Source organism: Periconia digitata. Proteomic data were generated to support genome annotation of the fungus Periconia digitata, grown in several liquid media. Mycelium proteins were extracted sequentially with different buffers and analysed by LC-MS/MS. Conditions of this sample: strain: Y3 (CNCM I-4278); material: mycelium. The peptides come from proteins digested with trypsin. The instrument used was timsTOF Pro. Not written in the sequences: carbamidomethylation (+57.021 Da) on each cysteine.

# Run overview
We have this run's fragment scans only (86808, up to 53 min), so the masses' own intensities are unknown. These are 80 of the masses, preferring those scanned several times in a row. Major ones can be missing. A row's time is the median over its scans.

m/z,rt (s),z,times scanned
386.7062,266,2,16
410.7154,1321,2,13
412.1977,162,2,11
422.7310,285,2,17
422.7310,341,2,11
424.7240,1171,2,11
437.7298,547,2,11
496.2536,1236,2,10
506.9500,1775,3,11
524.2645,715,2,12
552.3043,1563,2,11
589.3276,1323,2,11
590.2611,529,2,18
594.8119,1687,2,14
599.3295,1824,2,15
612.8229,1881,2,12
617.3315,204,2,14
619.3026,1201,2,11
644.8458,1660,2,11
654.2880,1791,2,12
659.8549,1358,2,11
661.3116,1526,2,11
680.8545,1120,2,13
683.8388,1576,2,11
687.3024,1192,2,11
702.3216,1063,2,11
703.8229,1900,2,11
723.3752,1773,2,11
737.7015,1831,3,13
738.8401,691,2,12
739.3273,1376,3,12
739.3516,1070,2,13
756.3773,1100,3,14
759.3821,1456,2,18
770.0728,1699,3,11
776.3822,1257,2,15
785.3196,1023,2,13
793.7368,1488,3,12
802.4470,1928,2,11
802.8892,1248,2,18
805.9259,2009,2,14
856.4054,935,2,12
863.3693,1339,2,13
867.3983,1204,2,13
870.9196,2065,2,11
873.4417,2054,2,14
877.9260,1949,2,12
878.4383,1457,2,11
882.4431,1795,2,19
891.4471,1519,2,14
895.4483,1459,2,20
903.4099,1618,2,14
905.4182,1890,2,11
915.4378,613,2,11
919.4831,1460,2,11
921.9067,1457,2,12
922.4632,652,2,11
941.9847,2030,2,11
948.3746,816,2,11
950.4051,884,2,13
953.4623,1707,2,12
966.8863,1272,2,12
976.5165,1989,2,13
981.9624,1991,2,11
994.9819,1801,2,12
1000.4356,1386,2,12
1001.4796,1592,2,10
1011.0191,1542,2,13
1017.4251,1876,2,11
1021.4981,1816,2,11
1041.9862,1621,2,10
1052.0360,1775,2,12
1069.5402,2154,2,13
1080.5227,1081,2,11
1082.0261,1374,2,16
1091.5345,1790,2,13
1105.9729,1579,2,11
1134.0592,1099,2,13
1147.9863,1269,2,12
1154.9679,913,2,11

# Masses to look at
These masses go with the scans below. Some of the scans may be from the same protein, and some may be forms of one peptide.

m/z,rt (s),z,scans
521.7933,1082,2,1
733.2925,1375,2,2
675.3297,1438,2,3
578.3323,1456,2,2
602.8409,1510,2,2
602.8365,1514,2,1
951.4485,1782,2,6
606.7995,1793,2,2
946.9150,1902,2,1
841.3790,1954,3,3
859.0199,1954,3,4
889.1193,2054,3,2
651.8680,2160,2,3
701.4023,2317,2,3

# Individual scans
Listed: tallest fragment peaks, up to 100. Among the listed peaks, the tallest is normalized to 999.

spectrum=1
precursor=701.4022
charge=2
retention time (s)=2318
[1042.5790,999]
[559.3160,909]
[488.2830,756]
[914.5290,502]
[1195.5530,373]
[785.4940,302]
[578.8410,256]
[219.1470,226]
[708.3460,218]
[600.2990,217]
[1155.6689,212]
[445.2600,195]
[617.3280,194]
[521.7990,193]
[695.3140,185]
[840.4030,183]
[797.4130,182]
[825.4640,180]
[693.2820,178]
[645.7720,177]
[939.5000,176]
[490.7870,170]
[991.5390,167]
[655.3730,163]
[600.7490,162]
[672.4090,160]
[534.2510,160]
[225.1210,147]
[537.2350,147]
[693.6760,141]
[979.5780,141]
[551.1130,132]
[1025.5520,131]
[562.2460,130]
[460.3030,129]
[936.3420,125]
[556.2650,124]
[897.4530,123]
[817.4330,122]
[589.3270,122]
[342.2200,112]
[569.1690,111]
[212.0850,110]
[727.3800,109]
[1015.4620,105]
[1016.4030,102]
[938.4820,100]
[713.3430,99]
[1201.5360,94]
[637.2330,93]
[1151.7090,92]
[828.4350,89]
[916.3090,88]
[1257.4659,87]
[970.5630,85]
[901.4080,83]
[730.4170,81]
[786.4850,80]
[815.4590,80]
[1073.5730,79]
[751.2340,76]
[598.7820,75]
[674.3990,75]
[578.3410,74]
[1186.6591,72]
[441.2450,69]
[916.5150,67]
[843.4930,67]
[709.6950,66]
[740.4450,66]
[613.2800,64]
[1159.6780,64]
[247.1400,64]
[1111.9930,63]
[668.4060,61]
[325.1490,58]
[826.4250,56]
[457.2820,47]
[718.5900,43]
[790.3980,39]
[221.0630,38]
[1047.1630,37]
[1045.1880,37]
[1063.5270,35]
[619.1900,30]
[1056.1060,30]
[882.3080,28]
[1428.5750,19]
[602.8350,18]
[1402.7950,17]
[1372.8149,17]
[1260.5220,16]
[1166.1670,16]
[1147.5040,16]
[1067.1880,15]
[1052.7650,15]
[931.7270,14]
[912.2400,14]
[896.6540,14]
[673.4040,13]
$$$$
Peaks accounted for:
a2 219.1470
b2 247.1400
b3-H2O 342.2200
b4 488.2830
y9²⁺ 521.7990
y5 559.3160
y10²⁺ 578.3410
b5-NH3 600.2990
b5 617.3280
y6-NH3 655.3730
y6 672.4090
b6 730.4170
y7 785.4940
b7 843.4930
y8 914.5290
y9-NH3 1025.5520
y9 1042.5790
y10 1155.6689
ID: VFIQELINNIAK
Match probability: 99%
From: ATP synthase subunit beta (PDIGIT_LOCUS4140, A0A9W4U8R2)

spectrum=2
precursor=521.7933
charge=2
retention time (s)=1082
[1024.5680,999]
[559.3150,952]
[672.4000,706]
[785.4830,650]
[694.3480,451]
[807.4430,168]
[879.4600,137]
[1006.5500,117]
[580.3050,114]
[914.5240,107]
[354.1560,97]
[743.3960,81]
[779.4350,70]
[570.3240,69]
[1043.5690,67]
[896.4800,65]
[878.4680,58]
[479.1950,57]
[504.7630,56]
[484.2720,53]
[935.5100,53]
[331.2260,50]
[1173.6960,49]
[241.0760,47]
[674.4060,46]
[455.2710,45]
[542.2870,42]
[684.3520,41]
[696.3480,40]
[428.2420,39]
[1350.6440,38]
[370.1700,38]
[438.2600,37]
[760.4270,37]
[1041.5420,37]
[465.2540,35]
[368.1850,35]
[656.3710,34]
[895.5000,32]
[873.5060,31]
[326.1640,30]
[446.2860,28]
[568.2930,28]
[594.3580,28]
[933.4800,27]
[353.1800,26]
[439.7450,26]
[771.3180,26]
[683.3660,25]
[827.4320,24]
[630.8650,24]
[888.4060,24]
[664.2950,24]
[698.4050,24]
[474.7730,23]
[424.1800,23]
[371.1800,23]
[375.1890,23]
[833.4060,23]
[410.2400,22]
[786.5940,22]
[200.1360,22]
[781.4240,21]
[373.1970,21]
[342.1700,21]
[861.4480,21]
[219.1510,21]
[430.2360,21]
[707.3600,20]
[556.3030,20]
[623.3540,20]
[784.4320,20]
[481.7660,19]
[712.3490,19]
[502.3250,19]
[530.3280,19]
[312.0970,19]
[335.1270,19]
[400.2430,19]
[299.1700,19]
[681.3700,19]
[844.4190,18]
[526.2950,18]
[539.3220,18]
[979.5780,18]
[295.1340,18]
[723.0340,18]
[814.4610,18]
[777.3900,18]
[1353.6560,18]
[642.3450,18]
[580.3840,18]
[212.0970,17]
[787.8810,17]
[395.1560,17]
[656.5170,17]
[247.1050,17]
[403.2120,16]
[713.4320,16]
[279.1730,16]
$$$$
Against scan 1, the neutral mass is about 359.22 Da lighter. The peaks in common include scan 1's y5, y6, y7 and y8. Shifted by that mass: that scan's b7 to 484.2720 (b4 here).
Peaks accounted for:
y2-H2O 200.1360
int NIA 299.1700
b3-H2O 353.1800
b4 484.2720
y5-NH3 542.2870
y5 559.3150
b5-H2O 580.3050
y6 672.4000
b6-H2O 694.3480
y7 785.4830
b8-H2O 878.4680
b8 896.4800
y8 914.5240
ID: QELINNIAK
Match probability: 99%
From: ATP synthase subunit beta (PDIGIT_LOCUS4140, A0A9W4U8R2)

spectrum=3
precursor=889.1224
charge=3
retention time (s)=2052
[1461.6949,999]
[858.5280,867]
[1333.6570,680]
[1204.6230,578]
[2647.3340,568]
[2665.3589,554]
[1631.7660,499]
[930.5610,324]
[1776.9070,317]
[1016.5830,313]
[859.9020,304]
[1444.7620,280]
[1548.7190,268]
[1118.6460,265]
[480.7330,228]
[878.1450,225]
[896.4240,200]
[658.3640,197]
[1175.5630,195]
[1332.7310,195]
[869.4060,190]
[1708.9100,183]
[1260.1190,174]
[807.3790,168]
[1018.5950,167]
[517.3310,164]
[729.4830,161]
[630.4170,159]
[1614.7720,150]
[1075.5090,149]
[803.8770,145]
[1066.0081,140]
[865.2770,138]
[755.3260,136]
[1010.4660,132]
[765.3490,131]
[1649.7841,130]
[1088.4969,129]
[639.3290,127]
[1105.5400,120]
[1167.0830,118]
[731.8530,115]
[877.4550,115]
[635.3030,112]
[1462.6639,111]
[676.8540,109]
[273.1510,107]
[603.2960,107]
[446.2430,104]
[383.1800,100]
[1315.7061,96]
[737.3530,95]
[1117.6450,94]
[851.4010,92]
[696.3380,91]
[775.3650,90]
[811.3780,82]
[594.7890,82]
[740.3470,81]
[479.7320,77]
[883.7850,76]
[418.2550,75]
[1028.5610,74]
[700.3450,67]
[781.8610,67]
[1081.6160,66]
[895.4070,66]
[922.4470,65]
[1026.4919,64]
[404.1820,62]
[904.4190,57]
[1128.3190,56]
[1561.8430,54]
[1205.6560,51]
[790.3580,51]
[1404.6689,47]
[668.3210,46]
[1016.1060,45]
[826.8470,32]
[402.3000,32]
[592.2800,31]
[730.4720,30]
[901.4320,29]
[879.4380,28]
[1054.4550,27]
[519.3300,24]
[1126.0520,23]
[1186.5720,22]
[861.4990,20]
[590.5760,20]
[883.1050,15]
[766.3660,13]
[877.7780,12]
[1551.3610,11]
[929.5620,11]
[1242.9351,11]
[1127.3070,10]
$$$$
Peaks accounted for:
b9²⁺ 479.7320
y5 517.3310
y6 630.4170
b6 635.3030
y13-NH3²⁺ 658.3640
y7 729.4830
b14-NH3²⁺ 766.3660
y8 858.5280
b16-H2O²⁺ 859.9020
b17-H2O²⁺ 895.4070
b17²⁺ 904.4190
y9 929.5620
y10 1016.5830
b20-H2O²⁺ 1066.0081
b10 1105.5400
y11 1117.6450
b11-H2O 1186.5720
b11 1204.6230
b24²⁺ 1260.1190
y13-NH3 1315.7061
y13 1332.7310
b12 1333.6570
y14-NH3 1444.7620
b13 1461.6949
b14 1548.7190
b15-H2O 1631.7660
b15 1649.7841
parent 2665.3589
ID: APIHTDPPEFVEQSTSAEVLVTGIK
Match probability: 99%
From: ATP synthase subunit beta (PDIGIT_LOCUS4140, A0A9W4U8R2)

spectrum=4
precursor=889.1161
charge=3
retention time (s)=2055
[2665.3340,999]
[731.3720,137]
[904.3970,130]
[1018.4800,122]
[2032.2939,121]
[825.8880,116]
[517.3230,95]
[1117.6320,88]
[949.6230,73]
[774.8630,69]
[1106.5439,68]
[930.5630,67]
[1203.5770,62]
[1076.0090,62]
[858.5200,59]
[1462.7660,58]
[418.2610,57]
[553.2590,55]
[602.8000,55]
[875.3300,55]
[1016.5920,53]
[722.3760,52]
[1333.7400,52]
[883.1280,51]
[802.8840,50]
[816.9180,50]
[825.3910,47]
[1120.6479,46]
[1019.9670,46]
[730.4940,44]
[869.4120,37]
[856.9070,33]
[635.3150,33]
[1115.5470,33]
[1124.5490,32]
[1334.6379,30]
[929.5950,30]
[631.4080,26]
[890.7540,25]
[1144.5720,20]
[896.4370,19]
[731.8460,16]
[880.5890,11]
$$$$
Same precursor as scan 3 and at about the same time. Recurring here: scan 3's b6, y5, y8, y10 and y11.
Peaks accounted for:
y4 418.2610
y5 517.3230
b10²⁺ 553.2590
b11²⁺ 602.8000
b6 635.3150
y14-H2O²⁺ 722.3760
y14²⁺ 731.3720
b14²⁺ 774.8630
b15²⁺ 825.3910
y8 858.5200
parent-H2O³⁺ 883.1280
y10 1016.5920
b19²⁺ 1018.4800
b21-H2O²⁺ 1115.5470
y11 1117.6320
b21²⁺ 1124.5490
b23²⁺ 1203.5770
parent 2665.3340
ID: APIHTDPPEFVEQSTSAEVLVTGIK
Match probability: 90%
From: ATP synthase subunit beta (PDIGIT_LOCUS4140, A0A9W4U8R2)

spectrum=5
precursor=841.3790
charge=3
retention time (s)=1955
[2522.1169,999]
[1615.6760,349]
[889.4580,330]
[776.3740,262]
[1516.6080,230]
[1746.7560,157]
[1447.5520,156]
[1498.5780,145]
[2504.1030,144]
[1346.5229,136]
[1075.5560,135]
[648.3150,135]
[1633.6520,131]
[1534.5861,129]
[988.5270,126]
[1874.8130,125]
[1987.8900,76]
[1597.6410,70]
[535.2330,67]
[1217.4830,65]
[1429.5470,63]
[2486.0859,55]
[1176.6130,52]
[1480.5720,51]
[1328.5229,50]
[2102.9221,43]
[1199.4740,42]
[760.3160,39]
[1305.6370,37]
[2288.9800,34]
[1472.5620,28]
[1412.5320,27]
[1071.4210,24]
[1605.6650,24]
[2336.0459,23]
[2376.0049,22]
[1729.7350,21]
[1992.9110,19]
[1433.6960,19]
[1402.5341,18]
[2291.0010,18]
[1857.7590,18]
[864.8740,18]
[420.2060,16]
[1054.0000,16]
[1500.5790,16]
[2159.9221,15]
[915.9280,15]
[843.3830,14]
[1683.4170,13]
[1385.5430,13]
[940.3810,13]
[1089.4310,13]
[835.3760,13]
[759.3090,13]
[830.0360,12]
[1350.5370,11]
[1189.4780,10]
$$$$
Peaks accounted for:
y4 420.2060
y5 535.2330
y6 648.3150
y7 776.3740
parent-H2O³⁺ 835.3760
b15-H2O²⁺ 864.8740
y8 889.4580
y16²⁺ 915.9280
b8-H2O 940.3810
y9 988.5270
y18²⁺ 1054.0000
b9-H2O 1071.4210
y10 1075.5560
b9 1089.4310
y11 1176.6130
b10-H2O 1199.4740
b10 1217.4830
y12 1305.6370
b11-H2O 1328.5229
b11 1346.5229
b12-H2O 1429.5470
y13 1433.6960
b12 1447.5520
b13-H2O 1516.6080
b13 1534.5861
a14 1605.6650
b14-H2O 1615.6760
b14 1633.6520
b15-NH3 1729.7350
b15 1746.7560
b16-NH3 1857.7590
b16 1874.8130
b17 1987.8900
b18 2102.9221
b19 2159.9221
b20 2288.9800
y20 2336.0459
b21 2376.0049
parent 2522.1169
ID: EGNDLYHEMQETSVIQLDGESK
Match probability: 99%
From: ATP synthase subunit beta (PDIGIT_LOCUS4140, A0A9W4U8R2)

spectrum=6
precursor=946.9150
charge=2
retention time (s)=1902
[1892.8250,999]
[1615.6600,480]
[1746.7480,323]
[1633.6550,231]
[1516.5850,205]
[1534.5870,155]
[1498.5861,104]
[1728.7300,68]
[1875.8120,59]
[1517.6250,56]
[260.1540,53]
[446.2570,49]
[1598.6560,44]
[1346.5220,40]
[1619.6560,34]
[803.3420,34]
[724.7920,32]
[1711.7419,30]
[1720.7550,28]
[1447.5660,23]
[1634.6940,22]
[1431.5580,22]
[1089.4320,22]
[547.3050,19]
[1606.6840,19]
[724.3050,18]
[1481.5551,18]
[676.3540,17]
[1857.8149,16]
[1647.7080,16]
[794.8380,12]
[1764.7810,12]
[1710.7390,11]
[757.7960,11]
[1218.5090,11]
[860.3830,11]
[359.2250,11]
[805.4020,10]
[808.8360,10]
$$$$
Against scan 5, this peptide measures about 629.30 Da lighter. The peaks in common include scan 5's b9, b11, b12, b13, b14 and b15. Moved by the same mass: scan 5's y8 to 260.1540 (y2 here), y9 to 359.2250 (y3 here), y10 to 446.2570 (y4 here), y11 to 547.3050 (y5 here).
Peaks accounted for:
y2 260.1540
y3 359.2250
y4 446.2570
y5 547.3050
y6 676.3540
b9 1089.4320
b11 1346.5220
b12 1447.5660
b13-H2O 1516.5850
b13 1534.5870
b14-H2O 1615.6600
b14 1633.6550
b15-H2O 1728.7300
b15 1746.7480
parent 1892.8250
ID: EGNDLYHEMQETSVIQ
Match probability: 90%
From: ATP synthase subunit beta (PDIGIT_LOCUS4140, A0A9W4U8R2)

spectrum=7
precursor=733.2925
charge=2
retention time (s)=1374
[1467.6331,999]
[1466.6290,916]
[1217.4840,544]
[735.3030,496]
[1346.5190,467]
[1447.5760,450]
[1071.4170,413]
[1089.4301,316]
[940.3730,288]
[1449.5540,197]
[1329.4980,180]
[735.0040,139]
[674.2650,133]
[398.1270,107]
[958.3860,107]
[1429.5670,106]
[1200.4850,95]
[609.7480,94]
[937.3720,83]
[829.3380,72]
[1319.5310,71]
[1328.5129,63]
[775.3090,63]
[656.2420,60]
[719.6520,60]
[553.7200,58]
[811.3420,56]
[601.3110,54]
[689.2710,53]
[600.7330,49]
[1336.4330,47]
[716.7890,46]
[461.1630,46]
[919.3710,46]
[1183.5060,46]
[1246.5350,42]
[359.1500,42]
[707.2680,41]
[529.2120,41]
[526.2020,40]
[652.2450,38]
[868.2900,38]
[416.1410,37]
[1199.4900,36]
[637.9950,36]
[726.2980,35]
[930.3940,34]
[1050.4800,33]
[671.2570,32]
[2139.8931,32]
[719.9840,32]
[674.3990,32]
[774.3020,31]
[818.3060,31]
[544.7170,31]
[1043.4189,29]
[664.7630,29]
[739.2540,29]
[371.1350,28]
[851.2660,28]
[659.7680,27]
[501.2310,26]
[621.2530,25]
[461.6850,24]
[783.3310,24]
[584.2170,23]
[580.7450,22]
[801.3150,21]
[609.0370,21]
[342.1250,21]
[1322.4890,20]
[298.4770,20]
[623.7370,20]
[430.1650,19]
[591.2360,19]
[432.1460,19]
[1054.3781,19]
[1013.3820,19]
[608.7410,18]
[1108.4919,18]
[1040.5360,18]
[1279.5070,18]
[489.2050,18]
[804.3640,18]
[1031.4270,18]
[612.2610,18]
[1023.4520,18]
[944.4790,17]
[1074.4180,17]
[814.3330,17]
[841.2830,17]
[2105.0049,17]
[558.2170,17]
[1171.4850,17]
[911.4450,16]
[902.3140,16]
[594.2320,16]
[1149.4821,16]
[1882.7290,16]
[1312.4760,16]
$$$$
Relative to scan 5, this peptide measures about 1056.54 Da lighter. Shared peaks include scan 5's b9, b10 and b11. Shifted by that mass: that scan's y20 to 1279.5070 (y10 here).
Peaks accounted for:
y3-H2O 359.1500
b4-H2O 398.1270
b4 416.1410
int HEMQ 526.2020
b10-NH3²⁺ 600.7330
y11-H2O²⁺ 659.7680
b11-H2O²⁺ 664.7630
b6-H2O 674.2650
y6 774.3020
b7-H2O 811.3420
b7 829.3380
y7-H2O 919.3710
a8 930.3940
y7 937.3720
b8-H2O 940.3730
b8 958.3860
b9-H2O 1071.4170
b9 1089.4301
b10-H2O 1199.4900
b10-NH3 1200.4850
b10 1217.4840
y10 1279.5070
y11-NH3 1319.5310
b11-H2O 1328.5129
b11-NH3 1329.4980
b11 1346.5190
ID: EGNDLYHEMQET
Match probability: 99%
From: ATP synthase subunit beta (PDIGIT_LOCUS4140, A0A9W4U8R2)

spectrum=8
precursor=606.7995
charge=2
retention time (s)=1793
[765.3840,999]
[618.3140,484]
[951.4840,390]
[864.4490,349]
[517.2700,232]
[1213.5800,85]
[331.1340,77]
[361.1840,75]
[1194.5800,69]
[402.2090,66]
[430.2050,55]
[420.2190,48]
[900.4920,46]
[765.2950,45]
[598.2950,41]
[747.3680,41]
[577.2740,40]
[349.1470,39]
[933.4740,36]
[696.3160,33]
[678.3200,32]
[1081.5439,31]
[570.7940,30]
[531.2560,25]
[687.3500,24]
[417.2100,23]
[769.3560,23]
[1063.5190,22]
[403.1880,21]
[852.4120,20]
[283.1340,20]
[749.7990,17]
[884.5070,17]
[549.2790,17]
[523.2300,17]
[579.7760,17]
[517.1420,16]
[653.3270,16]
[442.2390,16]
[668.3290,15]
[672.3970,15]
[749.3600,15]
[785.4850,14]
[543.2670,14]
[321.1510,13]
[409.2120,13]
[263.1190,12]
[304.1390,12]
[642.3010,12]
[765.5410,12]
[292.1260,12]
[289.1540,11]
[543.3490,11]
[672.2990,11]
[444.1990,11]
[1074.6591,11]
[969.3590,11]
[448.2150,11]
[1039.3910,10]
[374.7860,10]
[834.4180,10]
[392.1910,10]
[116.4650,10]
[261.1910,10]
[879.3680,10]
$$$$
Peaks accounted for:
int GFS 292.1260
a4 321.1510
b4-H2O 331.1340
b4 349.1470
y3 361.1840
a5 420.2190
b5-H2O 430.2050
y4-H2O 442.2390
b5 448.2150
y5 517.2700
b6-H2O 577.2740
parent-NH3²⁺ 598.2950
y6 618.3140
b7-H2O 678.3200
y7-H2O 747.3680
y7 765.3840
b9-H2O 834.4180
b9 852.4120
y8 864.4490
y9-H2O 933.4740
y9 951.4840
ID: GGFSVFTGVGER
Match probability: 99%
From: ATP synthase subunit beta (PDIGIT_LOCUS4140, A0A9W4U8R2)

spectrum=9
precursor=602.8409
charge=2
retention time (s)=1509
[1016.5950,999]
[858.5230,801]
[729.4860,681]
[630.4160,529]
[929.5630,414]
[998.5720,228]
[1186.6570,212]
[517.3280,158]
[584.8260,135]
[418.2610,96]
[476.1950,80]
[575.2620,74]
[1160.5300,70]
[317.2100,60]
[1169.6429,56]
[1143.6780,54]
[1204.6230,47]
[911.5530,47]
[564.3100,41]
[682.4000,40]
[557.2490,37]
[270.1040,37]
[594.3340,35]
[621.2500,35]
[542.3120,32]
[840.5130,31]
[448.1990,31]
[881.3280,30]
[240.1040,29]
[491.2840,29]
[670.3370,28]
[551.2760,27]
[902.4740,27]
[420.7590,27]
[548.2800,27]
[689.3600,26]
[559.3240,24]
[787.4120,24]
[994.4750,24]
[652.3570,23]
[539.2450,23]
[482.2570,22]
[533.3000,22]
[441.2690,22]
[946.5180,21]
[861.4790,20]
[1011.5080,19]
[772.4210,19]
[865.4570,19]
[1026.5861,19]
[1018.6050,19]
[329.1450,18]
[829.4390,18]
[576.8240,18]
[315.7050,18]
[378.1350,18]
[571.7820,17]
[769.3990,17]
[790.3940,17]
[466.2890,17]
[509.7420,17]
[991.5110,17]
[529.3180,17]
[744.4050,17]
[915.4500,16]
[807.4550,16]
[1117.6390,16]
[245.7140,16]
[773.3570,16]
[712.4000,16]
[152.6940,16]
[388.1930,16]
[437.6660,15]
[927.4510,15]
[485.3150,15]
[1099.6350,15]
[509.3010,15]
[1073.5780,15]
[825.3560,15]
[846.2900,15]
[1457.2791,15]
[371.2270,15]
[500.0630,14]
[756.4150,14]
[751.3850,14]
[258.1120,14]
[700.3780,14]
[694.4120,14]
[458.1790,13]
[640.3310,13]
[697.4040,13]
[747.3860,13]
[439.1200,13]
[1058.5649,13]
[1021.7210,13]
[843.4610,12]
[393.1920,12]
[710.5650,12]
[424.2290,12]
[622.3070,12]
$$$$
Compared with scan 4, the neutral mass is about 1460.66 Da lighter. Shared peaks include scan 4's y4, y5, y8, y10 and y11.
Peaks accounted for:
y6²⁺ 315.7050
y3 317.2100
b4-H2O 329.1450
int LVTG 371.2270
y4 418.2610
y8-H2O²⁺ 420.7590
int EVLV 441.2690
a5 448.1990
b5-H2O 458.1790
b5 476.1950
y5 517.3280
b6-H2O 557.2490
y11²⁺ 559.3240
b6 575.2620
parent-NH3²⁺ 594.3340
y6 630.4160
b7-H2O 670.3370
y7 729.4860
b8-H2O 769.3990
b8 787.4120
y8-H2O 840.5130
y8 858.5230
y9-H2O 911.5530
y9 929.5630
y10-H2O 998.5720
y10 1016.5950
b11 1058.5649
y11-H2O 1099.6350
y11 1117.6390
ID: STSAEVLVTGIK
Match probability: 99%
From: ATP synthase subunit beta (PDIGIT_LOCUS4140, A0A9W4U8R2)

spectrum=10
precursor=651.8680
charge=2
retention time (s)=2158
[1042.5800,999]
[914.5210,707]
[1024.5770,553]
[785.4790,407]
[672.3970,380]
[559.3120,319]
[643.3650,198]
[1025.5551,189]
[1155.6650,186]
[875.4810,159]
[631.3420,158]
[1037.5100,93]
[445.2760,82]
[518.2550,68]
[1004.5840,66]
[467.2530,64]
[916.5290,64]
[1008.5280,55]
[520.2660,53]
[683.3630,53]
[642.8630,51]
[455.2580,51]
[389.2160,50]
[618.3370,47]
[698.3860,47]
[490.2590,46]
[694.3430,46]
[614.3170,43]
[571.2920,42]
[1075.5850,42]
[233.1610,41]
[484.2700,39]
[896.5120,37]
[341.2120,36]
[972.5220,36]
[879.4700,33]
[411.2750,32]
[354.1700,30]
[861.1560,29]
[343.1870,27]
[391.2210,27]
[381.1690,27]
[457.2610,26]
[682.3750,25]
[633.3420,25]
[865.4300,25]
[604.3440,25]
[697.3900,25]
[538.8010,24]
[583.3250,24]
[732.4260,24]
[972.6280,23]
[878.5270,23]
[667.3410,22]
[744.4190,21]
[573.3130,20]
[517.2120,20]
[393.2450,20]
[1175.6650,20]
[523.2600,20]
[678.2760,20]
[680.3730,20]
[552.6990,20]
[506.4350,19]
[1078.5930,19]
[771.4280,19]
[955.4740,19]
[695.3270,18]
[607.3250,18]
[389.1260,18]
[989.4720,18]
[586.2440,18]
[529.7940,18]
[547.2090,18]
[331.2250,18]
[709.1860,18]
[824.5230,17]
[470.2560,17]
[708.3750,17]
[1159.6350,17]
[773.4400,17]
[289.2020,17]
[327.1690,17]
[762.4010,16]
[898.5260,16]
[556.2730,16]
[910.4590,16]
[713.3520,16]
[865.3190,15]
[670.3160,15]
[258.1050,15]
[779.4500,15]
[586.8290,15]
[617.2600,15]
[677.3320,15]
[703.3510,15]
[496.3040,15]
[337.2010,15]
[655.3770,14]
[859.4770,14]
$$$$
Against scan 1, the neutral mass is about 99.07 Da lighter. Recurring here: scan 1's y5, y6, y7, y8, y9 and y10. Moved by the same mass: scan 1's b4 to 389.2160 (b3 here), b5 to 518.2550 (b4 here), b6 to 631.3420 (b5 here), b7 to 744.4190 (b6 here).
Peaks accounted for:
a2 233.1610
int QE 258.1050
y3 331.2250
b3 389.2160
y7²⁺ 393.2450
y4 445.2760
int LINN 455.2580
int ELIN 470.2560
int IQEL 484.2700
a4 490.2590
b4 518.2550
y5 559.3120
b5-NH3 614.3170
b5 631.3420
parent-H2O²⁺ 642.8630
parent-NH3²⁺ 643.3650
y6-NH3 655.3770
y6 672.3970
b6 744.4190
y7 785.4790
y8-H2O 896.5120
y8 914.5210
b8-NH3 955.4740
b8 972.5220
y9-H2O 1024.5770
y9-NH3 1025.5551
y9 1042.5800
y10 1155.6650
ID: FIQELINNIAK
Match probability: 99%
From: ATP synthase subunit beta (PDIGIT_LOCUS4140, A0A9W4U8R2)

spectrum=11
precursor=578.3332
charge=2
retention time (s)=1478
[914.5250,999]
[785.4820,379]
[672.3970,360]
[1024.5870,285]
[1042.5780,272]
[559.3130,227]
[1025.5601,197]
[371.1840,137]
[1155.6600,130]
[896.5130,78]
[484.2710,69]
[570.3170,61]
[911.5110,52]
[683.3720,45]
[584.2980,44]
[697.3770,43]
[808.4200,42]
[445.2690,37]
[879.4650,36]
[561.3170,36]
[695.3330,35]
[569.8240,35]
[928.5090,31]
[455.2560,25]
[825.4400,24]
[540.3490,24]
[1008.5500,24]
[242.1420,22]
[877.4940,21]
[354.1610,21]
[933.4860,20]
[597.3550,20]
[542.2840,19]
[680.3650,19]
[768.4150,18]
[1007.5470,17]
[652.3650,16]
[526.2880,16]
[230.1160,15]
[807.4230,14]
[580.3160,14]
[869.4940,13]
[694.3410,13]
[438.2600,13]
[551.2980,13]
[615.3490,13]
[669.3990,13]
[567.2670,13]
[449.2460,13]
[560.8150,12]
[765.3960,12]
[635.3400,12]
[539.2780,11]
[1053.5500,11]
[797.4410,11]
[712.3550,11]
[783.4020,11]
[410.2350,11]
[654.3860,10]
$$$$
Compared with scan 2, the neutral mass is about 113.08 Da heavier. The peaks in common include that scan's y5, y6, y7 and y8. Shifted by that mass: scan 2's b4 to 597.3550 (b5 here).
Peaks accounted for:
b3-NH3 354.1610
b3 371.1840
y4 445.2690
y8-NH3²⁺ 449.2460
int LINN 455.2560
b4 484.2710
y5-NH3 542.2840
y5 559.3130
parent-NH3²⁺ 569.8240
b5 597.3550
y6 672.3970
y7 785.4820
a7 797.4410
b7-H2O 807.4230
b7-NH3 808.4200
b7 825.4400
y8-H2O 896.5130
y8 914.5250
y9-NH3 1025.5601
y9 1042.5780
parent 1155.6600
ID: IQELINNIAK
Match probability: 99%
From: ATP synthase subunit beta (PDIGIT_LOCUS4140, A0A9W4U8R2)

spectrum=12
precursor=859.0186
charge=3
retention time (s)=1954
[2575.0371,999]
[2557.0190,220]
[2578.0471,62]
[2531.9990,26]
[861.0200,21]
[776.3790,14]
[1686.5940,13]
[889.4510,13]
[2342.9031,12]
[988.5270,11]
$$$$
Peaks accounted for:
y7 776.3790
y8 889.4510
y9 988.5270
b14 1686.5940
parent 2575.0371
ID: EGNDLYHEMQETSVIQLDGESK + an iron(III) ion in place of three protons (+52.911 Da) (site open)
Match probability: 40%
From: ATP synthase subunit beta (PDIGIT_LOCUS4140, A0A9W4U8R2), if the peptide is right

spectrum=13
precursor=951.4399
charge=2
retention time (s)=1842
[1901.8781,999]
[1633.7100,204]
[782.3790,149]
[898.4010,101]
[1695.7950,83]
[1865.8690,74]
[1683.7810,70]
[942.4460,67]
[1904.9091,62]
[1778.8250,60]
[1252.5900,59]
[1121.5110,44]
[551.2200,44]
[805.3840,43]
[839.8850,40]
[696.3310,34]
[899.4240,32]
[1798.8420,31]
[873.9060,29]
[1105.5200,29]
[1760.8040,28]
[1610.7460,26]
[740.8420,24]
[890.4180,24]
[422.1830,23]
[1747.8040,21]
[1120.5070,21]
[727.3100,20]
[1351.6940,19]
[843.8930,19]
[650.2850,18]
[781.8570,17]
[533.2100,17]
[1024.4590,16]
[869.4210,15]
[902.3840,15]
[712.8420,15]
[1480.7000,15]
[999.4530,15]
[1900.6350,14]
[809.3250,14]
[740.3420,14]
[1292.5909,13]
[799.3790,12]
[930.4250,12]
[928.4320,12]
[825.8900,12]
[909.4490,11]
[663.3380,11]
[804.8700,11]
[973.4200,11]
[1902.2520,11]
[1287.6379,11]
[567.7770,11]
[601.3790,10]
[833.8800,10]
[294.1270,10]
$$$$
Peaks accounted for:
y3 294.1270
y4 422.1830
y5-H2O 533.2100
y5 551.2200
y6 650.2850
b13²⁺ 740.8420
b7 782.3790
b14²⁺ 804.8700
y15-NH3²⁺ 833.8800
b15-NH3²⁺ 839.8850
b16-NH3²⁺ 890.4180
parent-H2O²⁺ 942.4460
b10 1105.5200
y10 1120.5070
b11 1252.5900
b13 1480.7000
y15 1683.7810
b15 1695.7950
b16-H2O 1778.8250
parent 1901.8781
ID: FAPIHTDPPEFVEQSTS
Match probability: 99%
From: ATP synthase subunit beta (PDIGIT_LOCUS4140, A0A9W4U8R2)

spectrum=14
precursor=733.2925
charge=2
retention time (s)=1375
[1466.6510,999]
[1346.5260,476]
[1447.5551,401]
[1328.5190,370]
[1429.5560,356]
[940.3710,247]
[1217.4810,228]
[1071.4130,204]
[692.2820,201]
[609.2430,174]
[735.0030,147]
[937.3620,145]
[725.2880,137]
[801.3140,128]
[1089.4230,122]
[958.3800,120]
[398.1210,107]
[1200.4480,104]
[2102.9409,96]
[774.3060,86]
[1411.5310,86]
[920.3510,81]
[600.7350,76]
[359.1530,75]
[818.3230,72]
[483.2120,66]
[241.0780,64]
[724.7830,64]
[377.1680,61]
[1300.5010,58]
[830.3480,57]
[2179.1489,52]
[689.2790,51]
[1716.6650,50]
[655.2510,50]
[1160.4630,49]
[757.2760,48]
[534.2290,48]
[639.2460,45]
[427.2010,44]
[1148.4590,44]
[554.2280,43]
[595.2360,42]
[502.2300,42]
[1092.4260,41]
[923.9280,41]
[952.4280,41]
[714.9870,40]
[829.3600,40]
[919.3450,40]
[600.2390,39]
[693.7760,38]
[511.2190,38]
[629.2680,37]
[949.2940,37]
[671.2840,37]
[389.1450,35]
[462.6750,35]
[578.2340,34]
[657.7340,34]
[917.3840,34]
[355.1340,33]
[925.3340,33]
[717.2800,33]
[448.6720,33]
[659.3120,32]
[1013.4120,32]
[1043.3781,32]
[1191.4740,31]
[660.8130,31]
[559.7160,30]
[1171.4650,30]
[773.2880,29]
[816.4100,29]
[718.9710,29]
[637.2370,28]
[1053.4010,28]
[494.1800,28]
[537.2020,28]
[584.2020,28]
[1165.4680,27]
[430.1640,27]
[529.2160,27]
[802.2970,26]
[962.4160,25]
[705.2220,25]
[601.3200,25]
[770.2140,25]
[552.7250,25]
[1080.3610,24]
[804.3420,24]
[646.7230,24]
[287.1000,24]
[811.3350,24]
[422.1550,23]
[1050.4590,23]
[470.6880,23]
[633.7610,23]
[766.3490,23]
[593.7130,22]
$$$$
Same precursor as scan 7 and at about the same time. Shared peaks include that scan's b8, b9, b10, b11, y6 and y7.
Peaks accounted for:
y3-H2O 359.1530
y3 377.1680
int EMQ 389.1450
b4-H2O 398.1210
b8-H2O²⁺ 470.6880
b5-H2O 511.2190
b5 529.2160
b10-H2O²⁺ 600.2390
b10-NH3²⁺ 600.7350
b10²⁺ 609.2430
y5 637.2370
b6 692.2820
parent-NH3²⁺ 724.7830
y6-NH3 757.2760
y6 774.3060
b7-H2O 811.3350
b7 829.3600
y7-H2O 919.3450
y7-NH3 920.3510
y7 937.3620
b8-H2O 940.3710
b8 958.3800
y8 1050.4590
b9-H2O 1071.4130
b9 1089.4230
y9-NH3 1148.4590
y9 1165.4680
b10-NH3 1200.4480
b10 1217.4810
b11-H2O 1328.5190
b11 1346.5260
ID: EGNDLYHEMQET
Match probability: 99%
From: ATP synthase subunit beta (PDIGIT_LOCUS4140, A0A9W4U8R2)

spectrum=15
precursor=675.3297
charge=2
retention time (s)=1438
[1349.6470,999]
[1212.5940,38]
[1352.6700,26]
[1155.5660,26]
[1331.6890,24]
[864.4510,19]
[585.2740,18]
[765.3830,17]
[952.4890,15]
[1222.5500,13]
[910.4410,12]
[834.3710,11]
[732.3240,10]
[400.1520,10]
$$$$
Against scan 8, the neutral mass is about 137.06 Da heavier. Recurring here: scan 8's y7 and y8. Shifted by that mass: that scan's b5 to 585.2740 (b6 here).
Peaks accounted for:
b6 585.2740
y7 765.3830
y8 864.4510
y11 1155.5660
y12 1212.5940
parent 1349.6470
ID: HGGFSVFTGVGER
Match probability: 90%
From: ATP synthase subunit beta (PDIGIT_LOCUS4140, A0A9W4U8R2)

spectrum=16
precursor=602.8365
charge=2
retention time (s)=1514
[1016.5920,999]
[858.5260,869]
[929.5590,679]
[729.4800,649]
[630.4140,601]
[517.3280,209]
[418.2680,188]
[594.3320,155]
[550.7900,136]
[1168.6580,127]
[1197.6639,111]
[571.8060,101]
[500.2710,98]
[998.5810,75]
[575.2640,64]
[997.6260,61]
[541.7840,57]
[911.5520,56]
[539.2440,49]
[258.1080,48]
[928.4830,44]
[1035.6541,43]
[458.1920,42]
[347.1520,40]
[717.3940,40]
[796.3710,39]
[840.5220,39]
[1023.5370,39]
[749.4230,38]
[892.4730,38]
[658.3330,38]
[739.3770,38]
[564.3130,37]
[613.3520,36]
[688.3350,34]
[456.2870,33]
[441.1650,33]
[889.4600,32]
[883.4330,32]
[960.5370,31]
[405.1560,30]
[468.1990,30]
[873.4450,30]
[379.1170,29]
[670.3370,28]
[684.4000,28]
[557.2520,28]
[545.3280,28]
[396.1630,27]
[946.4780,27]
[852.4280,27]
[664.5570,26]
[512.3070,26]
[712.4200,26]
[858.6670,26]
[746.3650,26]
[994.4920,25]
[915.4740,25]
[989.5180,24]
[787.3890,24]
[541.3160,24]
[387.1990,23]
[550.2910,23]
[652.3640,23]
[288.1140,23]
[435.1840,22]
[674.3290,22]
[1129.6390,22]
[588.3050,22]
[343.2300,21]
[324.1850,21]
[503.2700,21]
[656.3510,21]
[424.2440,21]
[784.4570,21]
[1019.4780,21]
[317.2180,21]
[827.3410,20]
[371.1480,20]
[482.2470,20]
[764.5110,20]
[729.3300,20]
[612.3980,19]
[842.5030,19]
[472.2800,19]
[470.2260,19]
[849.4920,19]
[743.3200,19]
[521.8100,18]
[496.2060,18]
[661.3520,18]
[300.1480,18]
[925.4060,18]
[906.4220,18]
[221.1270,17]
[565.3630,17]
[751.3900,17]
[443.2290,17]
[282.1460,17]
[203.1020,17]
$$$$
Same precursor as scan 9 and at about the same time. Recurring here: scan 9's y3, y4, y5, y6, y7, y8, y9 and y10.
Peaks accounted for:
b3-H2O 258.1080
y3 317.2180
b4 347.1520
y4 418.2680
y9-H2O²⁺ 456.2870
b5-H2O 458.1920
y5 517.3280
b6-H2O 557.2520
b6 575.2640
parent-NH3²⁺ 594.3320
y6-H2O 612.3980
y6 630.4140
b7-H2O 670.3370
b7 688.3350
y7 729.4800
y8-H2O 840.5220
y8 858.5260
y9-H2O 911.5520
y9 929.5590
y10-H2O 998.5810
y10 1016.5920
ID: STSAEVLVTGIK
Match probability: 99%
From: ATP synthase subunit beta (PDIGIT_LOCUS4140, A0A9W4U8R2)

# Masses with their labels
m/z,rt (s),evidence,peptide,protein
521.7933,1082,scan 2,QELINNIAK,ATP synthase subunit beta (A0A9W4U8R2)
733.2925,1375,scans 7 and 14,EGNDLYHEMQET,ATP synthase subunit beta (A0A9W4U8R2)
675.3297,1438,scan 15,HGGFSVFTGVGER,ATP synthase subunit beta (A0A9W4U8R2)
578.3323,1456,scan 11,IQELINNIAK,ATP synthase subunit beta (A0A9W4U8R2)
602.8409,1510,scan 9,STSAEVLVTGIK,ATP synthase subunit beta (A0A9W4U8R2)
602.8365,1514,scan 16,STSAEVLVTGIK,ATP synthase subunit beta (A0A9W4U8R2)
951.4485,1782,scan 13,FAPIHTDPPEFVEQSTS,ATP synthase subunit beta (A0A9W4U8R2)
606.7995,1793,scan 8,GGFSVFTGVGER,ATP synthase subunit beta (A0A9W4U8R2)
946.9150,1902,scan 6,EGNDLYHEMQETSVIQ,ATP synthase subunit beta (A0A9W4U8R2)
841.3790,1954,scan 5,EGNDLYHEMQETSVIQLDGESK,ATP synthase subunit beta (A0A9W4U8R2)
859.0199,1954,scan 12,EGNDLYHEMQETSVIQLDGESK with an iron(III) ion in place of three protons (+52.911 Da); the site is not settled (only a guess),"ATP synthase subunit beta (A0A9W4U8R2), if the peptide is right"
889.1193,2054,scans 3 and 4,APIHTDPPEFVEQSTSAEVLVTGIK,ATP synthase subunit beta (A0A9W4U8R2)
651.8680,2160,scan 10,FIQELINNIAK,ATP synthase subunit beta (A0A9W4U8R2)
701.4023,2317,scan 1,VFIQELINNIAK,ATP synthase subunit beta (A0A9W4U8R2)

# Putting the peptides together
- Scans 1, 2, 3, 4, 5, 6, 7, 8, 9, 10, 11, 13, 14, 15 and 16: 12 peptides of ATP synthase subunit beta (PDIGIT_LOCUS4140, A0A9W4U8R2). These scans cover residues 150-175, 201-212, 214-226 and 229-250 of its 516 residues. Scan 12 may belong here too.